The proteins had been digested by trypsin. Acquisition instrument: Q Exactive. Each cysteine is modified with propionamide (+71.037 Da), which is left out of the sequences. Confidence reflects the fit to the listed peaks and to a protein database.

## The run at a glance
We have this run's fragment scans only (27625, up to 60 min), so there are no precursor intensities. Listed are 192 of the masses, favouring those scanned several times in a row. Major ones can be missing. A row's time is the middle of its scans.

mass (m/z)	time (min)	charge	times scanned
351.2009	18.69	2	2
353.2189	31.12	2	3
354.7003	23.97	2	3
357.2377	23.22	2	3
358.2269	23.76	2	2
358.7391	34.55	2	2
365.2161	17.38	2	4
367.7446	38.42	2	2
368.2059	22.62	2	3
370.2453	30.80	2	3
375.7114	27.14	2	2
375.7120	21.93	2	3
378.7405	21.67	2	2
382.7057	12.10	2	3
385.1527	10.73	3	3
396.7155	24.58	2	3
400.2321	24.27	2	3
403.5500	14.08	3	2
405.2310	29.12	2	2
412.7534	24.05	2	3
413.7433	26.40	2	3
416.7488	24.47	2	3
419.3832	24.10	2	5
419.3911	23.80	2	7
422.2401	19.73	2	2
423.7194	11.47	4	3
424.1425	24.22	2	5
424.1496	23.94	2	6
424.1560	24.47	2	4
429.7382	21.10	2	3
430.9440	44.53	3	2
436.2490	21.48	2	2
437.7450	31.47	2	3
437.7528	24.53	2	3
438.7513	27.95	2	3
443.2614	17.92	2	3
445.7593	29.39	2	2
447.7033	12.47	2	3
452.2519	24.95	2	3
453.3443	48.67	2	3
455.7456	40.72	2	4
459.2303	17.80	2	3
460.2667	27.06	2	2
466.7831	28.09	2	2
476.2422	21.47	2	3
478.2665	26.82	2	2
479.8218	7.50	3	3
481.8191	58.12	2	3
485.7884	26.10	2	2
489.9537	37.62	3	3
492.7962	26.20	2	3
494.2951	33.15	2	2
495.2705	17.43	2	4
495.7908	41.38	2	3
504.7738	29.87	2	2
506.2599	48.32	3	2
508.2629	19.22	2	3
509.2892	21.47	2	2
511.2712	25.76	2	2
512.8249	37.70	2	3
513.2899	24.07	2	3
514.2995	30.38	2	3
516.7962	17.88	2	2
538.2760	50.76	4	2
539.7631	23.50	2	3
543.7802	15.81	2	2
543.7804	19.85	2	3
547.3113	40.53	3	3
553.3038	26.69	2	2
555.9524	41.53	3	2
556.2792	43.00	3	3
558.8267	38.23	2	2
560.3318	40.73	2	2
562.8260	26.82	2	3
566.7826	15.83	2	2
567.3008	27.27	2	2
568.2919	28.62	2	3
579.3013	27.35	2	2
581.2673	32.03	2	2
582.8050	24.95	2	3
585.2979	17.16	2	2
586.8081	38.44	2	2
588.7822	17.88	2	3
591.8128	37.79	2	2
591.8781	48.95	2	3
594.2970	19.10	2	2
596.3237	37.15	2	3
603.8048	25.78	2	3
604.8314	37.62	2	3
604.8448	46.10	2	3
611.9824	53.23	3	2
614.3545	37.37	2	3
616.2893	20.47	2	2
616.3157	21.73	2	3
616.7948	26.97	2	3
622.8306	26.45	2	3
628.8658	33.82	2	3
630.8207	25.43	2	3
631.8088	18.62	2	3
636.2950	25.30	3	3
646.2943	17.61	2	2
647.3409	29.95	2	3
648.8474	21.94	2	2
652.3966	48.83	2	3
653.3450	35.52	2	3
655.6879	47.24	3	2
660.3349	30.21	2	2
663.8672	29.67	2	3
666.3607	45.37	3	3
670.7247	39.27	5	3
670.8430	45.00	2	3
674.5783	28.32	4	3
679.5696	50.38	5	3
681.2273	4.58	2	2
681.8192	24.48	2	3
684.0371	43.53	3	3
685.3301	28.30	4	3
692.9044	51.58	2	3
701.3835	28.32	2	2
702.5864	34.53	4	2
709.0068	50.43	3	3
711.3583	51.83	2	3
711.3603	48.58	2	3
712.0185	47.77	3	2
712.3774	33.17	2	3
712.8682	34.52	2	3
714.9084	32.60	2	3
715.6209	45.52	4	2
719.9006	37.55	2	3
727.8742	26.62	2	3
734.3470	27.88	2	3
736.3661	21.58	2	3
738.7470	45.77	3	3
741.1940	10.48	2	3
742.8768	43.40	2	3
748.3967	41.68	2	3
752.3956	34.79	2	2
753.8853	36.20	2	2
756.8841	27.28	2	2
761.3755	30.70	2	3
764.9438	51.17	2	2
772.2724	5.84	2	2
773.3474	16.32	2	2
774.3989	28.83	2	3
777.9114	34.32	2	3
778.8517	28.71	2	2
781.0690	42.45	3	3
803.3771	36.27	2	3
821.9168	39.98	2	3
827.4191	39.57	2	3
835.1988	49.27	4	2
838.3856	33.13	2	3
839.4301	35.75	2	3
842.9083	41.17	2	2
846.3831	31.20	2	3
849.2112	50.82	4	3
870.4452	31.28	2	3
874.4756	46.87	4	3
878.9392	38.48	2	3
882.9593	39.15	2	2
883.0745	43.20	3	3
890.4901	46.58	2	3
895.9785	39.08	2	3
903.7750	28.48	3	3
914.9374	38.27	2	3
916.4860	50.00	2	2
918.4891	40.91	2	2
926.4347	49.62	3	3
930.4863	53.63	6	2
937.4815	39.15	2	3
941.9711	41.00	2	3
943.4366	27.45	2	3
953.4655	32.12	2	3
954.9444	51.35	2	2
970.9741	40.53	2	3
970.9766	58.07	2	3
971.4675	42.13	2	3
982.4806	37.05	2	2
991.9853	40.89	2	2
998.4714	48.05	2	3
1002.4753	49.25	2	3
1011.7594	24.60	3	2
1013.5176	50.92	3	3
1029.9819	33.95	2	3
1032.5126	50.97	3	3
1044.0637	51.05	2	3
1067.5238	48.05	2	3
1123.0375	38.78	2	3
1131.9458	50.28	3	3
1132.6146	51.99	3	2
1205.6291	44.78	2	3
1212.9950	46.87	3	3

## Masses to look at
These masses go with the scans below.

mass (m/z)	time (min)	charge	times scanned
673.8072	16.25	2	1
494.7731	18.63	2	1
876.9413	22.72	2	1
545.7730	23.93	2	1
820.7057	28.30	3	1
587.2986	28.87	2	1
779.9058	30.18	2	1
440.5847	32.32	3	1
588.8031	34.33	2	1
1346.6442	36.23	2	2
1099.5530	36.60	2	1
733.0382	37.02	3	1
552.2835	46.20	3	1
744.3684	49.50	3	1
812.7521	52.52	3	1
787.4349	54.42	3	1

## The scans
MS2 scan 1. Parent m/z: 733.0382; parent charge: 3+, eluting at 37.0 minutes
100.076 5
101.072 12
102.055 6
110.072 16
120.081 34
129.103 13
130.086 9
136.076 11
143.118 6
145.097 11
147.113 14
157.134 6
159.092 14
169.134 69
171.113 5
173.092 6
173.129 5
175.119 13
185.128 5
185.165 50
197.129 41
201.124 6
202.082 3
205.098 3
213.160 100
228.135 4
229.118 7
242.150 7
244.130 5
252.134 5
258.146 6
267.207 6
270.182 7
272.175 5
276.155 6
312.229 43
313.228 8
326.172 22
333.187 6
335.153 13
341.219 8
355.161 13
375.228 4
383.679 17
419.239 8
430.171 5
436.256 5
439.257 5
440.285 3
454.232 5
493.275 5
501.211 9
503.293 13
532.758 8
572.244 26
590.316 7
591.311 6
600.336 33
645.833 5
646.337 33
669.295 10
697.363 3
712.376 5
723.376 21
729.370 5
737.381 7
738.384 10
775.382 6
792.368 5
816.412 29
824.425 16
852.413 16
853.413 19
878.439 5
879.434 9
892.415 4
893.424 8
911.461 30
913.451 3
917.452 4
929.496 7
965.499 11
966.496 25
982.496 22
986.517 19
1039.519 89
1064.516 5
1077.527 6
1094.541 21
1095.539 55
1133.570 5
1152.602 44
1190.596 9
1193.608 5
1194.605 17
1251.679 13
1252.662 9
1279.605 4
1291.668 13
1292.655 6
Top hit: EYHAAPPLQGFGISEPEQVK
Confidence: 0.95
Peak assignments:
ion	m/z
immonium F	120.081
y5	600.336
y7	816.412
b5	572.244
y9	986.517
b7 2+	383.679
immonium H	110.072
y1	147.113
y1-H2O	129.103
internal PEQ	355.161
b6 2+	335.153
immonium Q	101.072
immonium Y	136.076
b6	669.295
y11	1190.596
b8	879.434
b4	501.211
y1-NH3	130.086
b10 2+	532.758
y8	929.496
a1	102.055
internal GIS	258.146
b10	1064.516
internal PPLQ	436.256
b3	430.171
y10	1133.570
y6	729.370
internal PPLQG	493.275
internal PEQV	454.232
Probably mixed in: ATPVELDFSQVEK (2+, m/z 731.88): b2 173.092, y2 276.155, y5 590.316, y6 737.381, y7 852.413, y9 1094.541, y10 1193.608

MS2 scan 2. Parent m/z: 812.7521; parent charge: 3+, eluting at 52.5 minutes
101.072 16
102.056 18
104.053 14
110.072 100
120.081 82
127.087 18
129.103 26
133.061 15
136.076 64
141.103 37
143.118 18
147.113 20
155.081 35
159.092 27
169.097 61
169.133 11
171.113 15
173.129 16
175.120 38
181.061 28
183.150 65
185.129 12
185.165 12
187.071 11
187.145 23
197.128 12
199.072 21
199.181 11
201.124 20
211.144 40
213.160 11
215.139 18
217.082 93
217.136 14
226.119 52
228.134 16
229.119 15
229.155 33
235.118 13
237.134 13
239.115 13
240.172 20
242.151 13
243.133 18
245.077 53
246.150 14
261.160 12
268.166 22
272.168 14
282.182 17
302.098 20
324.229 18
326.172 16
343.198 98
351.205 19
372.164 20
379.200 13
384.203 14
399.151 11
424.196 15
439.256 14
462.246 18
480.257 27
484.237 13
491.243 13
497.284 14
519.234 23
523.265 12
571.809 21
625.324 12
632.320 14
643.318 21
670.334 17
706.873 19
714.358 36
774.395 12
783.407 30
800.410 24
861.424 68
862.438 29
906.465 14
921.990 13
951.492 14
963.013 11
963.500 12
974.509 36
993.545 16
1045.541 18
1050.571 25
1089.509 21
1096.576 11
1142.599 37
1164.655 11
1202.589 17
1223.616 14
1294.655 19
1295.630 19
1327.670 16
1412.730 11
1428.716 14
Top hit: DEGPILFVHTGGAPALFAYHPQV
Confidence: 0.99
Peak assignments:
ion	m/z
immonium H	110.072
y3	343.198
a2	217.082
immonium F	120.081
y7	861.424
internal PI-CO	183.150
immonium Y	136.076
internal AP	169.097
b2	245.077
internal PQ	226.119
internal PI	211.144
y10	1142.599
internal AP-CO	141.103
y6	714.358
y8	974.509
internal GP	155.081
y15 2+	783.407
y4	480.257
internal FAYH	519.234
internal GPI	268.166
y5	643.318
y10 2+	571.809
b3	302.098
internal AYH	372.164
b13	1294.655
internal GP-CO	127.087
immonium E	102.056
y9	1045.541
y4-H2O	462.246
internal PIL	324.229
internal PAL	282.182
y13	1327.670
y2-H2O	228.134
immonium Q	101.072
y3-NH3	326.172
y2-NH3	229.119
internal LFVH	497.284
y14	1428.716
internal FVH	384.203
y17 2+	906.465
b12	1223.616
internal HT	239.115
internal VH	237.134
internal HP	235.118
y15-H2O 2+	774.395
internal LF	261.160
internal AL	185.129
b6	625.324
b4	399.151
internal EG	187.071
y18 2+	963.013
y21 2+	1096.576

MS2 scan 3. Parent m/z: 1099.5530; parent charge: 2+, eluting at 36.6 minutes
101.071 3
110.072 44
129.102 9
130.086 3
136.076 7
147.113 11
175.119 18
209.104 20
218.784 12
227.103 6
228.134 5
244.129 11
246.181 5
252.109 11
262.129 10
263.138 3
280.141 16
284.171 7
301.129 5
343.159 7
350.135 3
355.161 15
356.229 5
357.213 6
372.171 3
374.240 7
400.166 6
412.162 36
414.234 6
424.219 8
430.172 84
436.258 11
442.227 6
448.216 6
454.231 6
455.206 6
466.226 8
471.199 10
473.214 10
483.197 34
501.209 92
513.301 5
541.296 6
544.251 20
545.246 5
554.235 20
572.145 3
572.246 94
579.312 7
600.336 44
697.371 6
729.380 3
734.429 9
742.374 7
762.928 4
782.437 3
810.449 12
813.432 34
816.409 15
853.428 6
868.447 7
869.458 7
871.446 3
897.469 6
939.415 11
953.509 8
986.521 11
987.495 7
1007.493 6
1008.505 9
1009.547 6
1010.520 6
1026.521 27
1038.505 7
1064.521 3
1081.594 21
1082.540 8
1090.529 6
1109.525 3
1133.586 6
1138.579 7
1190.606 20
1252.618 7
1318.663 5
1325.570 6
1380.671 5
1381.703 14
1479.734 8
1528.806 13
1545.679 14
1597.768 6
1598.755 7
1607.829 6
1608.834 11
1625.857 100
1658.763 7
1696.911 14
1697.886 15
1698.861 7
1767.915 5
Top hit: EYHAAPPLQGFGISEPEQVK selected as M+1
Confidence: 0.99
Peak assignments:
ion	m/z
y15	1625.857
b5	572.246
b4	501.209
b3	430.172
immonium H	110.072
y5	600.336
b3-H2O	412.162
b4-H2O	483.197
y15 2+	813.432
b5-H2O	554.235
a5	544.251
y11	1190.606
internal HA	209.104
internal HAA	280.141
internal PEQ	355.161
y7	816.409
y16	1696.911
b13	1381.703
y14	1528.806
internal PPLQ	436.258
y9	986.521
y15-NH3	1608.834
y1	147.113
a4	473.214
b9 isotope	1008.505
y1-H2O	129.102
immonium Y	136.076
y3	374.240
b9	1007.493
precursor-NH3 2+	1090.529
y10	1133.586
y15-H2O	1607.829
internal PEQV	454.231
internal EP	227.103
b15	1597.768
y3-NH3	357.213
y3-H2O	356.229
y2	246.181
y17	1767.915
y12	1318.663
internal YH	301.129
internal QV	228.134
y1-NH3	130.086
internal YHA	372.171
y6	729.380
immonium Q	101.071
b10	1064.521

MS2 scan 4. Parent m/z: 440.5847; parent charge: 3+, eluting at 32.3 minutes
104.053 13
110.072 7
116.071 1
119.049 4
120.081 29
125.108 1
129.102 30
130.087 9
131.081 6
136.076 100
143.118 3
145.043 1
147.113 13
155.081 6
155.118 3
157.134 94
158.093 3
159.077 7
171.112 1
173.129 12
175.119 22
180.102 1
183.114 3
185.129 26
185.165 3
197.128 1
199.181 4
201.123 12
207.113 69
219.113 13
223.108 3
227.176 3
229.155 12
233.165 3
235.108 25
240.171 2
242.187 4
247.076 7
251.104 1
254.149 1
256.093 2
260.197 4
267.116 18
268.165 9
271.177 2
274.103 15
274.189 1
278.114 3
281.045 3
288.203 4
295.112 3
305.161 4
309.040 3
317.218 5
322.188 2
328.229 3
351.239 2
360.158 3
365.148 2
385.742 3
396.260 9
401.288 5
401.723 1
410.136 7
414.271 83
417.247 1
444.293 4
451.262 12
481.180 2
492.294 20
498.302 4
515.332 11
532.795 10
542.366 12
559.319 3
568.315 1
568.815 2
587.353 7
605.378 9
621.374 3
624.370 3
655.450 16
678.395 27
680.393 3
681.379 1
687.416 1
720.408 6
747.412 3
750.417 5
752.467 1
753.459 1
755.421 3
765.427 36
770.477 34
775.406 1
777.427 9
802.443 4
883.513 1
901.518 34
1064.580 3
Top hit: ALAYMDLKPGIK
Confidence: 0.99
Peak assignments:
ion	m/z
immonium Y	136.076
a2	157.134
y4	414.271
internal AY-CO	207.113
y7	770.477
y8	901.518
y1-H2O	129.102
b2	185.129
internal AY	235.108
internal YM-CO	267.116
y6	655.450
y1	147.113
immonium M	104.053
y8 2+	451.262
y5	542.366
y9 2+	532.795
y1-NH3	130.087
internal PGI	268.165
y4-H2O	396.260
internal YMD	410.136
internal MD	247.076
internal PG	155.081
y3	317.218
y2-H2O	242.187
y2	260.197
internal YM	295.112
internal MDL	360.158
y6 2+	328.229
y7 2+	385.742
internal GI-CO	143.118
y9	1064.580
y10 2+ isotope	568.815
y8-H2O	883.513
y10 2+	568.315
internal GI	171.112
y7-H2O	752.467
Probably mixed in: TGDIGLFR (2+, m/z 439.74): b2 159.077, y1 175.119, b3 274.103, y2 322.188, y4 492.294, y5 605.378, y6 720.408, y7 777.427

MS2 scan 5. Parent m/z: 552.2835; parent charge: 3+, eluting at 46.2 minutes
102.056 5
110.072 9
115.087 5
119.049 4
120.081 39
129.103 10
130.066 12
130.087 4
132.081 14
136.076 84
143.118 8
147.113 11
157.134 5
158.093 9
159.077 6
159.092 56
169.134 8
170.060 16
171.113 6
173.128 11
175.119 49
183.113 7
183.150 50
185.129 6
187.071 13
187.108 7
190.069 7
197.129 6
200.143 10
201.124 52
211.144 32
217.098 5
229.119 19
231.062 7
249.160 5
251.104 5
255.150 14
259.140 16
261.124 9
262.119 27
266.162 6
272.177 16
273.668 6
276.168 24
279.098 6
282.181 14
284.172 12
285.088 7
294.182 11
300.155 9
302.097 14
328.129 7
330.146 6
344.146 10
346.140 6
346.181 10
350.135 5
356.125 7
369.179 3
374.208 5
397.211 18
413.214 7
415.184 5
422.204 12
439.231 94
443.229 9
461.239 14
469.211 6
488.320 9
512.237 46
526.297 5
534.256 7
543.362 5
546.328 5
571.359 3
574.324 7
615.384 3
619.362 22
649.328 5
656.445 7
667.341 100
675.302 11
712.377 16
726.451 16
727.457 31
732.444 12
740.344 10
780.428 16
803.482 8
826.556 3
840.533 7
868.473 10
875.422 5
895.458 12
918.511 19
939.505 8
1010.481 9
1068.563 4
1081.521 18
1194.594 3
Top hit: LSYPIADDLDIYTR
Confidence: 0.99
Peak assignments:
ion	m/z
y5	667.341
y3	439.231
immonium Y	136.076
b2	201.124
y1	175.119
internal PIADD	512.237
y2	276.168
internal PIAD	397.211
y9	1081.521
y2-NH3	259.140
y6	780.428
internal PIA	282.181
b4	461.239
internal ADD	302.097
y3-NH3	422.204
y7	895.458
a2	173.128
internal DDL	344.146
b3-H2O	346.181
internal IAD	300.155
b4-H2O	443.229
y8	1010.481
y1-NH3	158.093
b2-H2O	183.113
b5	574.324
internal IADD	415.184
internal YPI	374.208
a5	546.328
y5-H2O	649.328
b8	875.422
y10	1194.594

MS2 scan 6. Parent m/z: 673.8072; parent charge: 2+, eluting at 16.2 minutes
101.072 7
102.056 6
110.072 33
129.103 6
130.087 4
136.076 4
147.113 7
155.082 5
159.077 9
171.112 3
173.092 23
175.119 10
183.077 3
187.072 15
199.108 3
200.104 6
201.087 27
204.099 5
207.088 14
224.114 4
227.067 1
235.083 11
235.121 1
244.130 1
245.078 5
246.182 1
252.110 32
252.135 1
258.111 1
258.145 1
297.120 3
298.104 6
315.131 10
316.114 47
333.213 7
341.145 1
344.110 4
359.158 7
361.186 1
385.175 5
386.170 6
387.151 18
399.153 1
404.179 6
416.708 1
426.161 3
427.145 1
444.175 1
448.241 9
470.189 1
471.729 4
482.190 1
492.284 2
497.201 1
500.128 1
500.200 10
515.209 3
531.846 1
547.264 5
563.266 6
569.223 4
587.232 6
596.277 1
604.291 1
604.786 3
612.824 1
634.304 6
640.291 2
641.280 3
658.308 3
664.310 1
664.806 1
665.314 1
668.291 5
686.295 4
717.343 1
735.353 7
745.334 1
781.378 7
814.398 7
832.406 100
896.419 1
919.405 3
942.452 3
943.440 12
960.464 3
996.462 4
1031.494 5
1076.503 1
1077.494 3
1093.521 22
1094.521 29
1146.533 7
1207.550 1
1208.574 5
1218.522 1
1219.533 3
Top hit: AEDAQPTADDSVK
Confidence: 0.99
Peak assignments:
ion	m/z
y8	832.406
b3	316.114
b2	201.087
a2	173.092
b4	387.151
internal DA	187.072
y9-NH3	943.440
internal PTADD	500.200
internal DAQ	315.131
y4	448.241
internal DA-CO	159.077
a4	359.158
y3	333.213
y1	147.113
immonium Q	101.072
y8-H2O	814.398
y7	735.353
y11	1146.533
y1-H2O	129.103
b3-H2O	298.104
internal AQ	200.104
y5	563.266
internal PTADDS	587.232
y6	634.304
immonium E	102.056
internal PTAD	385.175
internal ED	245.078
y10	1031.494
y9-H2O 2+	471.729
y1-NH3	130.087
b5	515.209
internal PT	199.108
internal PT-CO	171.112
y9	960.464
b2-H2O	183.077
y9-H2O	942.452
internal EDAQ	444.175
precursor-H2O 2+	664.806
b5-H2O	497.201
y7-H2O	717.343
y2	246.182
y8 2+	416.708
internal ED-H2O	227.067

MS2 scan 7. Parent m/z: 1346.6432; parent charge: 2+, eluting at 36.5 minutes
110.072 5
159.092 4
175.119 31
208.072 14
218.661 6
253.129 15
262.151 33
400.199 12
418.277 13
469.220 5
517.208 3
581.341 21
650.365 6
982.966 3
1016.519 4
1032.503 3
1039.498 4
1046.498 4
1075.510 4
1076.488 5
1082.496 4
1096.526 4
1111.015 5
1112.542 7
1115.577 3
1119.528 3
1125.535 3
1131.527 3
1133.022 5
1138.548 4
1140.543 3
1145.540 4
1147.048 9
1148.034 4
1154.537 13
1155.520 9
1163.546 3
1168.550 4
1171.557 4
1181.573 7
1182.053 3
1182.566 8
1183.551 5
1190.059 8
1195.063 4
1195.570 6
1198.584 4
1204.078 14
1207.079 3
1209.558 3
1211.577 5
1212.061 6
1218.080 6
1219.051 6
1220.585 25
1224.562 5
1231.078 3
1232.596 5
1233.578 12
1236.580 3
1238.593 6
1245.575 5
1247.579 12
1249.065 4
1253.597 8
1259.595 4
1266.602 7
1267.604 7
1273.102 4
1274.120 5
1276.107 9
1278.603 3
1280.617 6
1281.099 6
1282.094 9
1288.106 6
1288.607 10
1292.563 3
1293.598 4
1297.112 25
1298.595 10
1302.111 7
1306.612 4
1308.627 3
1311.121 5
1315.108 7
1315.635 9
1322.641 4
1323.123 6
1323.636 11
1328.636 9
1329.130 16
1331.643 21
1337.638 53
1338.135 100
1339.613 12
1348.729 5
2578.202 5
Top hit: no confident match

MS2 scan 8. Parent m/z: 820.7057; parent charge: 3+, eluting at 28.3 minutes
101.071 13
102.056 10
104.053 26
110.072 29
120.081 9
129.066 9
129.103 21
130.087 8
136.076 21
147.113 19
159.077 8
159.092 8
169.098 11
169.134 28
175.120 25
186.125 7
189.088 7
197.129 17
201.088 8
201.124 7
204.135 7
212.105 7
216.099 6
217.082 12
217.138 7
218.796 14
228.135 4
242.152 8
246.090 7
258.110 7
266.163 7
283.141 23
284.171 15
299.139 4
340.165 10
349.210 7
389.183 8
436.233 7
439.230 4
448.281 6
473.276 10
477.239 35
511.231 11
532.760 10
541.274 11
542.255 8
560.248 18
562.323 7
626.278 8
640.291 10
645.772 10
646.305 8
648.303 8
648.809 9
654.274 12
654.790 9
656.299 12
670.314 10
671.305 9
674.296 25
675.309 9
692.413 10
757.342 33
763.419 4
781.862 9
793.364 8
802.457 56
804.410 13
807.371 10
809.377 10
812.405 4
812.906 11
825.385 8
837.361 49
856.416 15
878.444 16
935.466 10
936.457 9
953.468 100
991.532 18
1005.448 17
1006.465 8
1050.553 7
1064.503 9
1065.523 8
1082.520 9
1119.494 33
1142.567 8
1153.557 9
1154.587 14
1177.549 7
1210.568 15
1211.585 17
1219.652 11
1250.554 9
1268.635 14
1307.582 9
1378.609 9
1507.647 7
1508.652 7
Top hit: MLEHYYPANMGAEPVTDEQHK
Confidence: 0.99
Peak assignments:
ion	m/z
y8	953.468
b6	837.361
y8 2+	477.239
b9	1119.494
y6	757.342
immonium H	110.072
internal PV-CO	169.134
immonium M	104.053
b5	674.296
internal PAN	283.141
immonium Y	136.076
y1-H2O	129.103
y1	147.113
b9 2+	560.248
b8	1005.448
internal PV	197.129
y2	284.171
y11	1210.568
y7	856.416
immonium Q	101.071
y5	656.299
b11 2+	654.274
internal TD	217.082
y4	541.274
b4	511.231
internal PA	169.098
immonium E	102.056
y8-H2O	935.466
b11-NH3 2+	645.772
y9-H2O 2+	532.760
y9-H2O	1064.503
internal GA	129.066
y8-NH3	936.457
y9	1082.520
y10	1153.557
b10	1250.554
y12 2+	671.305
b12	1378.609
y1-NH3	130.087
a5	646.305
internal AE	201.088
internal NM	246.090
internal TD-CO	189.088
y2-H2O	266.163
internal VT	201.124
a2	217.138
internal EQ	258.110
y14-H2O	1508.652
b13	1507.647

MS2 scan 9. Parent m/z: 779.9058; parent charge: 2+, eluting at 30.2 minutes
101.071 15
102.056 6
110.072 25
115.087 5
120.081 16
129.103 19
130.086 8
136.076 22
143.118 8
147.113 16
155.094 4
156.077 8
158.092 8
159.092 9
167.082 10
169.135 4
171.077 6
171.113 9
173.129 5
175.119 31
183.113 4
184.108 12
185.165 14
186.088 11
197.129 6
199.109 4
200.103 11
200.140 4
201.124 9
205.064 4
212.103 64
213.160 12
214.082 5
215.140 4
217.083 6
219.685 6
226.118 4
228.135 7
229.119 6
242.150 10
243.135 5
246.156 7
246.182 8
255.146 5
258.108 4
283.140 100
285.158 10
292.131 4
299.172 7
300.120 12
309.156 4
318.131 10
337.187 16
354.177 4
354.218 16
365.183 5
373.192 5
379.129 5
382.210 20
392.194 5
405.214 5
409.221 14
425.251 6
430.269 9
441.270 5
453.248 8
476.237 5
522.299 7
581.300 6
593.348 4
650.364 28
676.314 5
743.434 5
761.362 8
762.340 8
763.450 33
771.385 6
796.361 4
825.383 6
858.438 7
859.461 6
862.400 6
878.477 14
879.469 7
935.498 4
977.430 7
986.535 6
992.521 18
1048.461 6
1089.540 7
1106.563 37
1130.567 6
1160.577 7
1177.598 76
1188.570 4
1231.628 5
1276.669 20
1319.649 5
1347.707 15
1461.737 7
Top hit: PNAVANNDIGAIYAR
Confidence: 0.99
Peak assignments:
ion	m/z
b3	283.140
y11	1177.598
b2	212.103
y10	1106.563
y7	763.450
y1	175.119
y6	650.364
immonium Y	136.076
b4	382.210
y12	1276.669
y9	992.521
y13	1347.707
y3	409.221
y8	878.477
a2	184.108
internal NA	186.088
internal NAV	285.158
internal AVA	242.150
internal DI-CO	201.124
internal AV	171.113
b5	453.248
internal AV-CO	143.118
y1-NH3	158.092
y11-NH3	1160.577
y10-NH3	1089.540
y2	246.156
y14	1461.737
internal DI	229.119
a5	425.251
precursor-NH3 2+	771.385
b4-NH3	365.183
internal GAIY	405.214
y3-NH3	392.194
a3	255.146
b8	796.361
y5	593.348

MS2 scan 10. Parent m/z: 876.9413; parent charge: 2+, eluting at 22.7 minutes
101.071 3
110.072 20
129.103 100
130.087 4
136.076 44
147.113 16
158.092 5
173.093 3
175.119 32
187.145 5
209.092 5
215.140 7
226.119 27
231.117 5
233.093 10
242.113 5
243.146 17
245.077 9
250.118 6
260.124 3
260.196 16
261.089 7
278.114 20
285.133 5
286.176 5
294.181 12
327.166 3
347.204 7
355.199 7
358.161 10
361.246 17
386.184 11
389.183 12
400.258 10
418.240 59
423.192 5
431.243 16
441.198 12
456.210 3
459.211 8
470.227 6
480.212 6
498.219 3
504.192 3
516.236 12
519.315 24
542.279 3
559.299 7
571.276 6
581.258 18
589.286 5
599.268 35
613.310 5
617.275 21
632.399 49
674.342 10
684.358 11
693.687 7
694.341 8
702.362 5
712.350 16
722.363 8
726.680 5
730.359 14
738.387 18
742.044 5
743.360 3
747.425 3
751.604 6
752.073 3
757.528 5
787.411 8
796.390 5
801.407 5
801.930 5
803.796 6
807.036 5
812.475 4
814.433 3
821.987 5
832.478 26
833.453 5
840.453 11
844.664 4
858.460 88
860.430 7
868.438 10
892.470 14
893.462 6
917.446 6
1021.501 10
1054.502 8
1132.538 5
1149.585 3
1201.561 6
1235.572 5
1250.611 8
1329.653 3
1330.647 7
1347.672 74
Top hit: YNKPTQEGLYQHFK
Confidence: 0.99
Peak assignments:
ion	m/z
y1-H2O	129.103
y11	1347.672
immonium Y	136.076
immonium H	110.072
b2	278.114
y12 2+	738.387
y1	147.113
y3	431.243
b12 2+	730.359
y7	892.470
b3-NH3	389.183
y2	294.181
y8	1021.501
y11 2+	674.342
precursor-NH3 2+	868.438
y5	722.363
y10	1250.611
b2-NH3	261.089
y11-NH3	1330.647
y4	559.299
a2	250.118
b10-NH3 2+	589.286
y9-NH3	1132.538
y1-NH3	130.087
immonium Q	101.071
y11-H2O	1329.653
y9	1149.585
internal PTQE	456.210
y4-NH3	542.279
internal PTQ	327.166

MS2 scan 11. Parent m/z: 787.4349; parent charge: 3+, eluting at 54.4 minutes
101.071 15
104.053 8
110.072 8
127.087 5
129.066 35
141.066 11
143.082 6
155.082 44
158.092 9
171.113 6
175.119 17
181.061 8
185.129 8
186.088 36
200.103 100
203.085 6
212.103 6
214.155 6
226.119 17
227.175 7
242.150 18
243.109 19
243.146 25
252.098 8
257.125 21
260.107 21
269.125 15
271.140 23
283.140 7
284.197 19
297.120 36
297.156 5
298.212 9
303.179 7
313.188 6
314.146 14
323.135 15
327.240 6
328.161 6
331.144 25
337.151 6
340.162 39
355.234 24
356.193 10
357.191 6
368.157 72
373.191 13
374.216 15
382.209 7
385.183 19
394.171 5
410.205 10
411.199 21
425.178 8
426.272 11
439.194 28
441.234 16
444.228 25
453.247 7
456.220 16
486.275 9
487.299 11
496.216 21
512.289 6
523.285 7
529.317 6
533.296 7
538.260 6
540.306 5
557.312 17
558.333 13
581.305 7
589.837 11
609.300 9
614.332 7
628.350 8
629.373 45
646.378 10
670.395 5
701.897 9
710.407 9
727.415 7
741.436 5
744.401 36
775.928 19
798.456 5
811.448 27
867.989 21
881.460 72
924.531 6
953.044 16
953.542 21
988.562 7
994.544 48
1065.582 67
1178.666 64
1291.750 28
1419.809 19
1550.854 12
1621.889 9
Top hit: AGAANAGLLAMQILALHDAALAQR
Confidence: 0.99
Peak assignments:
ion	m/z
b3	200.103
y8	881.460
b5-NH3	368.157
y10	1065.582
y11	1178.666
y9	994.544
y6	629.373
y7	744.401
internal AN	186.088
b2	129.066
y12	1291.750
b6-NH3	439.194
y15 2+	811.448
internal LAMQ	444.228
a4	243.146
internal AMQ	331.144
internal QIL	355.234
b4	271.140
y18 2+ isotope	953.542
internal MQ	260.107
y16 2+	867.989
internal AAN	257.125
b7-NH3	496.216
internal NAG	243.109
b5	385.183
internal GLL	284.197
y14 2+	775.928
y13	1419.809
internal QI	242.150
y1	175.119
y8 2+	441.234
b6	456.220
y18 2+	953.044
a2	101.071
y3	374.216
internal GAAN	314.146
y5	558.333
internal MQI	373.191
y14	1550.854
y4	487.299
y11 2+	589.837
internal QILA	426.272
y12 2+	646.378
internal NAGL	356.193
y13-NH3 2+	701.897
internal LLA	298.212
internal MQIL	486.275
b8-NH3	609.300
y1-NH3	158.092
y13 2+	710.407
y15	1621.889
immonium M	104.053
internal LA	185.129
immonium H	110.072
y10 2+	533.296
y2	303.179
internal LL	227.175
y19 2+	988.562
internal LAQ	313.188
internal GL	171.113
internal AA	143.082
internal AANA	328.161
y3-NH3	357.191
y17 2+	924.531
internal QI-CO	214.155
internal AM	203.085

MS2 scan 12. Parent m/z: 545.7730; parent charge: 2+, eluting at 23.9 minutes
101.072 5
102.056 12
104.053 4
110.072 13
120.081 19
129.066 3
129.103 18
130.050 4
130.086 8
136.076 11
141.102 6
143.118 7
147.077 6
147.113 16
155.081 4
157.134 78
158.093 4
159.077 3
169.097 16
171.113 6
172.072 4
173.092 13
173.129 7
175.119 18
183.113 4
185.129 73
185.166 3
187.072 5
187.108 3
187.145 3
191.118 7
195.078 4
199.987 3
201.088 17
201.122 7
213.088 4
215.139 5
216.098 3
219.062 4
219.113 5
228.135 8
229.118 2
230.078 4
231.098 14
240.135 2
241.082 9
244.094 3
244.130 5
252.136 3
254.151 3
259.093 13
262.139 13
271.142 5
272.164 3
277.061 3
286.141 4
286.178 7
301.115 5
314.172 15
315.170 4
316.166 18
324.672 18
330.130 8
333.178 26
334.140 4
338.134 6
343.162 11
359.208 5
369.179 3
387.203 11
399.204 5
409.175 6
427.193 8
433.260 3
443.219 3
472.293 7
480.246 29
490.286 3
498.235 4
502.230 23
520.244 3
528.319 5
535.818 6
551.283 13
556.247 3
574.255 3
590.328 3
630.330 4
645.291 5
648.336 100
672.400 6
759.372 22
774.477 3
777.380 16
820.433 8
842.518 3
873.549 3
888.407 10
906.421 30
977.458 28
Top hit: LAEEPAFADK
Confidence: 0.90
Peak assignments:
ion	m/z
y6	648.336
a2	157.134
b2	185.129
y8	906.421
y4	480.246
y9	977.458
y3	333.178
internal PAFAD	502.230
y7-H2O	759.372
immonium F	120.081
y6 2+	324.672
internal PAF	316.166
y1-H2O	129.103
internal AE	201.088
y7	777.380
y1	147.113
internal PA	169.097
b3	314.172
internal EE-CO	231.098
y2	262.139
internal AE-CO	173.092
internal EE	259.093
y5	551.283
immonium E	102.056
internal PAFA	387.203
y8-H2O	888.407
internal EE-H2O	241.082
internal AEE	330.130
y1-NH3	130.086
a3	286.178
internal AF-CO	191.118
internal PA-CO	141.102
internal AF	219.113
y2-H2O	244.130
internal AD	187.072
internal FAD	334.140
y3-H2O	315.170
y6-H2O	630.330
internal AD-CO	159.077
b4	443.219

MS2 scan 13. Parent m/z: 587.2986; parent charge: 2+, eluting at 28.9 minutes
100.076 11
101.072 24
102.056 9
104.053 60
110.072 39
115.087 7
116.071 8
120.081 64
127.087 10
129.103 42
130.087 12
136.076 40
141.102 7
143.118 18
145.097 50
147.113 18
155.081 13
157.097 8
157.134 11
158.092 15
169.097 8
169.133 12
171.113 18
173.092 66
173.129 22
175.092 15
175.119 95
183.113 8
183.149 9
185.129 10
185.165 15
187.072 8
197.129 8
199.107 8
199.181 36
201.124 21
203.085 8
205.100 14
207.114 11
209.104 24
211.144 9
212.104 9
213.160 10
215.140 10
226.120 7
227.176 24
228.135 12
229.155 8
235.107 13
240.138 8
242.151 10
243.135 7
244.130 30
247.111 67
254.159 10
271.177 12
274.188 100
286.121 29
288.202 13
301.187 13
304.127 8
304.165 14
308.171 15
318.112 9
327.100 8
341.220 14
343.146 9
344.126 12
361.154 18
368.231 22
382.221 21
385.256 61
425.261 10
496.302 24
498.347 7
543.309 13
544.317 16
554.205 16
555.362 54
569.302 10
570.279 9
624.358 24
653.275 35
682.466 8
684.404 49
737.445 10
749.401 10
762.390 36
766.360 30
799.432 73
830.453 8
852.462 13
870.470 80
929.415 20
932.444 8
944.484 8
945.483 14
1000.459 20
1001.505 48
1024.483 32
Top hit: ATMADEGIPIR
Confidence: 0.99
Peak assignments:
ion	m/z
y1	175.119
y8	870.470
y7	799.432
b2	173.092
y3	385.256
immonium M	104.053
y5	555.362
a2	145.097
y6	684.404
y9	1001.505
b3-H2O	286.121
y3-NH3	368.231
y1-NH3	158.092
y2	288.202
y8-H2O	852.462
b2-H2O	155.081
y2-NH3	271.177
immonium E	102.056
internal MAD	318.112

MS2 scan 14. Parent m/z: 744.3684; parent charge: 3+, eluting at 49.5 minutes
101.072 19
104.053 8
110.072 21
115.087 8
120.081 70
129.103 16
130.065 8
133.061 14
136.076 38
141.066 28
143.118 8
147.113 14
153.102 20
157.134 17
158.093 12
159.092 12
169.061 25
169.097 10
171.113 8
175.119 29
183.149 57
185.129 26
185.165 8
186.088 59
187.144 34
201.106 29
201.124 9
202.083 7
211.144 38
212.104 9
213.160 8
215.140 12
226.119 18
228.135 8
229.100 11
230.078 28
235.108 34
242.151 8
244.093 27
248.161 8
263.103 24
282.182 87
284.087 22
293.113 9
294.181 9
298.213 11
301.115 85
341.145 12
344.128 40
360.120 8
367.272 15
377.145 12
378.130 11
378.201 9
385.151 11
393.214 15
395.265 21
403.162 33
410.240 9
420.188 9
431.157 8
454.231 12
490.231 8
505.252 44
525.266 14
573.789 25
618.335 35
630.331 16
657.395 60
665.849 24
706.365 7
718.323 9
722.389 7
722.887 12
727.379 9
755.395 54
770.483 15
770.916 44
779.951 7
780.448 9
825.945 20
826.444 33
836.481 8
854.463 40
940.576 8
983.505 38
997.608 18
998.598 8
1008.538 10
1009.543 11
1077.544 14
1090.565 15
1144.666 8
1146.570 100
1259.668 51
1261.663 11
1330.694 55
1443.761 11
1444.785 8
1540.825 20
Top hit: ANDFDQPIAIYEVHLGSWR
Confidence: 0.99
Peak assignments:
ion	m/z
y9	1146.570
internal PIA	282.182
b3	301.115
immonium F	120.081
b2	186.088
internal PI-CO	183.149
y11	1330.694
y6	755.395
y13 2+	770.916
y4	505.252
y7	854.463
immonium Y	136.076
internal PI	211.144
y8	983.505
y5	618.335
internal DF-CO	235.108
y14-H2O 2+ isotope	826.444
y1	175.119
internal ND	230.078
internal DQ	244.093
internal IA	185.129
b2-NH3	169.061
y9 2+	573.789
y11 2+	665.849
internal DF	263.103
b3-NH3	284.087
internal PIAI	395.265
immonium H	110.072
y13	1540.825
y14-H2O 2+	825.945
immonium Q	101.072
internal QP	226.119
internal IA-CO	157.134
y10 2+	630.331
y12 2+ isotope	722.887
internal NDF	377.145
immonium W	159.092
internal DQP	341.145
internal DQPI	454.231
a2	158.093
internal DFD	378.130
internal IAI	298.213
y6 2+	378.201
internal QPIA	410.240
internal YE	293.113
b4-NH3	431.157
internal LG	171.113
internal LG-CO	143.118
y12 2+	722.389
internal ND-CO	202.083

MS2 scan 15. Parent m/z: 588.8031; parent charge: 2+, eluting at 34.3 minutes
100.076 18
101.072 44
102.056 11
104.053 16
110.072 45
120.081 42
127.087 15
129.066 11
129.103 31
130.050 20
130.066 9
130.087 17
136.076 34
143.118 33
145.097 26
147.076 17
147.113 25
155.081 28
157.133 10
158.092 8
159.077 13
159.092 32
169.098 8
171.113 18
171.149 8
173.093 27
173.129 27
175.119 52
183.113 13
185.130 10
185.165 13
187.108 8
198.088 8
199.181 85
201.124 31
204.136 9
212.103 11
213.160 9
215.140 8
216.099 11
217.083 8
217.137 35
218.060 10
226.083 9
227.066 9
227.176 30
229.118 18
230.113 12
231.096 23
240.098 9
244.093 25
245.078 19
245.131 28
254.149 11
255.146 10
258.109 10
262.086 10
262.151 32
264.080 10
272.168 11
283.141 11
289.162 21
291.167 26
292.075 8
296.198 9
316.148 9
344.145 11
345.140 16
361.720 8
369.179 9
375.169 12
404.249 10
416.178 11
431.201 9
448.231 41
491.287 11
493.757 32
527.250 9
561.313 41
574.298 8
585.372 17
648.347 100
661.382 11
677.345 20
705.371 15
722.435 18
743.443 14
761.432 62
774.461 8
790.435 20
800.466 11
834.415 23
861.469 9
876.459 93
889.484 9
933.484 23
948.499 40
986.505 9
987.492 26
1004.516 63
Top hit: ATQDLSLWSR
Confidence: 0.99
Peak assignments:
ion	m/z
y5	648.347
y7	876.459
y8	1004.516
y6	761.432
y1	175.119
immonium Q	101.072
y3	448.231
y4	561.313
y2	262.151
y8-H2O 2+	493.757
immonium W	159.092
b2-H2O	155.081
b2	173.093
y8-NH3	987.492
a2	145.097
internal TQD	345.140
b4	416.178
b3-H2O	283.141
internal DLS	316.148
y8-H2O	986.505
y3-NH3	431.201
y1-NH3	158.092

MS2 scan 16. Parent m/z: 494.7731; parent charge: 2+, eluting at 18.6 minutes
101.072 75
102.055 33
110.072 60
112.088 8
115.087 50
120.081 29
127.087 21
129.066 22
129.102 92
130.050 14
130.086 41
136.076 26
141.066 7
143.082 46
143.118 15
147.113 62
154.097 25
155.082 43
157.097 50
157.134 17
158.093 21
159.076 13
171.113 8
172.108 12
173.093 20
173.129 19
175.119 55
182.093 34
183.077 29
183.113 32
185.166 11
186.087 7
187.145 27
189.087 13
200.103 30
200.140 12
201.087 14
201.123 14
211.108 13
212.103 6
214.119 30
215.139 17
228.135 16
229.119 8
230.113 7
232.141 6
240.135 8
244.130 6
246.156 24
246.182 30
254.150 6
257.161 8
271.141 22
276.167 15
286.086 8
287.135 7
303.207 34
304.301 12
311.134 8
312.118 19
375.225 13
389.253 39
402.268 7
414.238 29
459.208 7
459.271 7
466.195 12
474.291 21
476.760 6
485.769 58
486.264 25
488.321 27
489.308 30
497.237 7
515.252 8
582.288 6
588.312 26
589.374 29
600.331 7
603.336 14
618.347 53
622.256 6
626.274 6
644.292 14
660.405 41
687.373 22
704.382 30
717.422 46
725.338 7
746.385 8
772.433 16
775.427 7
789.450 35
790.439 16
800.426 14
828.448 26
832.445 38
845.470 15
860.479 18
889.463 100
Top hit: QAEATVITR
Confidence: 0.90
Peak assignments:
ion	m/z
a1	101.072
precursor-H2O 2+	485.769
y1	175.119
y6	660.405
y3	389.253
y7	789.450
b2-H2O	182.093
immonium E	102.055
b2	200.103
y5	589.374
b2-NH3	183.077
y4	488.321
precursor-NH3 2+	486.264
y1-NH3	158.093
b3-NH3	312.118
y8	860.479
y7-NH3	772.433
y2	276.167
a2	172.108
b3-H2O	311.134
immonium R-NH3	112.088
b6-H2O	582.288

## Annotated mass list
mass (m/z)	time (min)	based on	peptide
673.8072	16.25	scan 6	AEDAQPTADDSVK
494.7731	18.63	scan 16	QAEATVITR
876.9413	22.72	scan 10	YNKPTQEGLYQHFK
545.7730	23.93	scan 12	LAEEPAFADK
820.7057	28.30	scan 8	MLEHYYPANMGAEPVTDEQHK
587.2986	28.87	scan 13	ATMADEGIPIR
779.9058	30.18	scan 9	PNAVANNDIGAIYAR
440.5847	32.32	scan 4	ALAYMDLKPGIK
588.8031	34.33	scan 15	ATQDLSLWSR
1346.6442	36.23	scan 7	unknown
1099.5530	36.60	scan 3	EYHAAPPLQGFGISEPEQVK selected as M+1
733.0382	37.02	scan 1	EYHAAPPLQGFGISEPEQVK
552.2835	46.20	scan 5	LSYPIADDLDIYTR
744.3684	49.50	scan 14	ANDFDQPIAIYEVHLGSWR
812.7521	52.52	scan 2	DEGPILFVHTGGAPALFAYHPQV
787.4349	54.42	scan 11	AGAANAGLLAMQILALHDAALAQR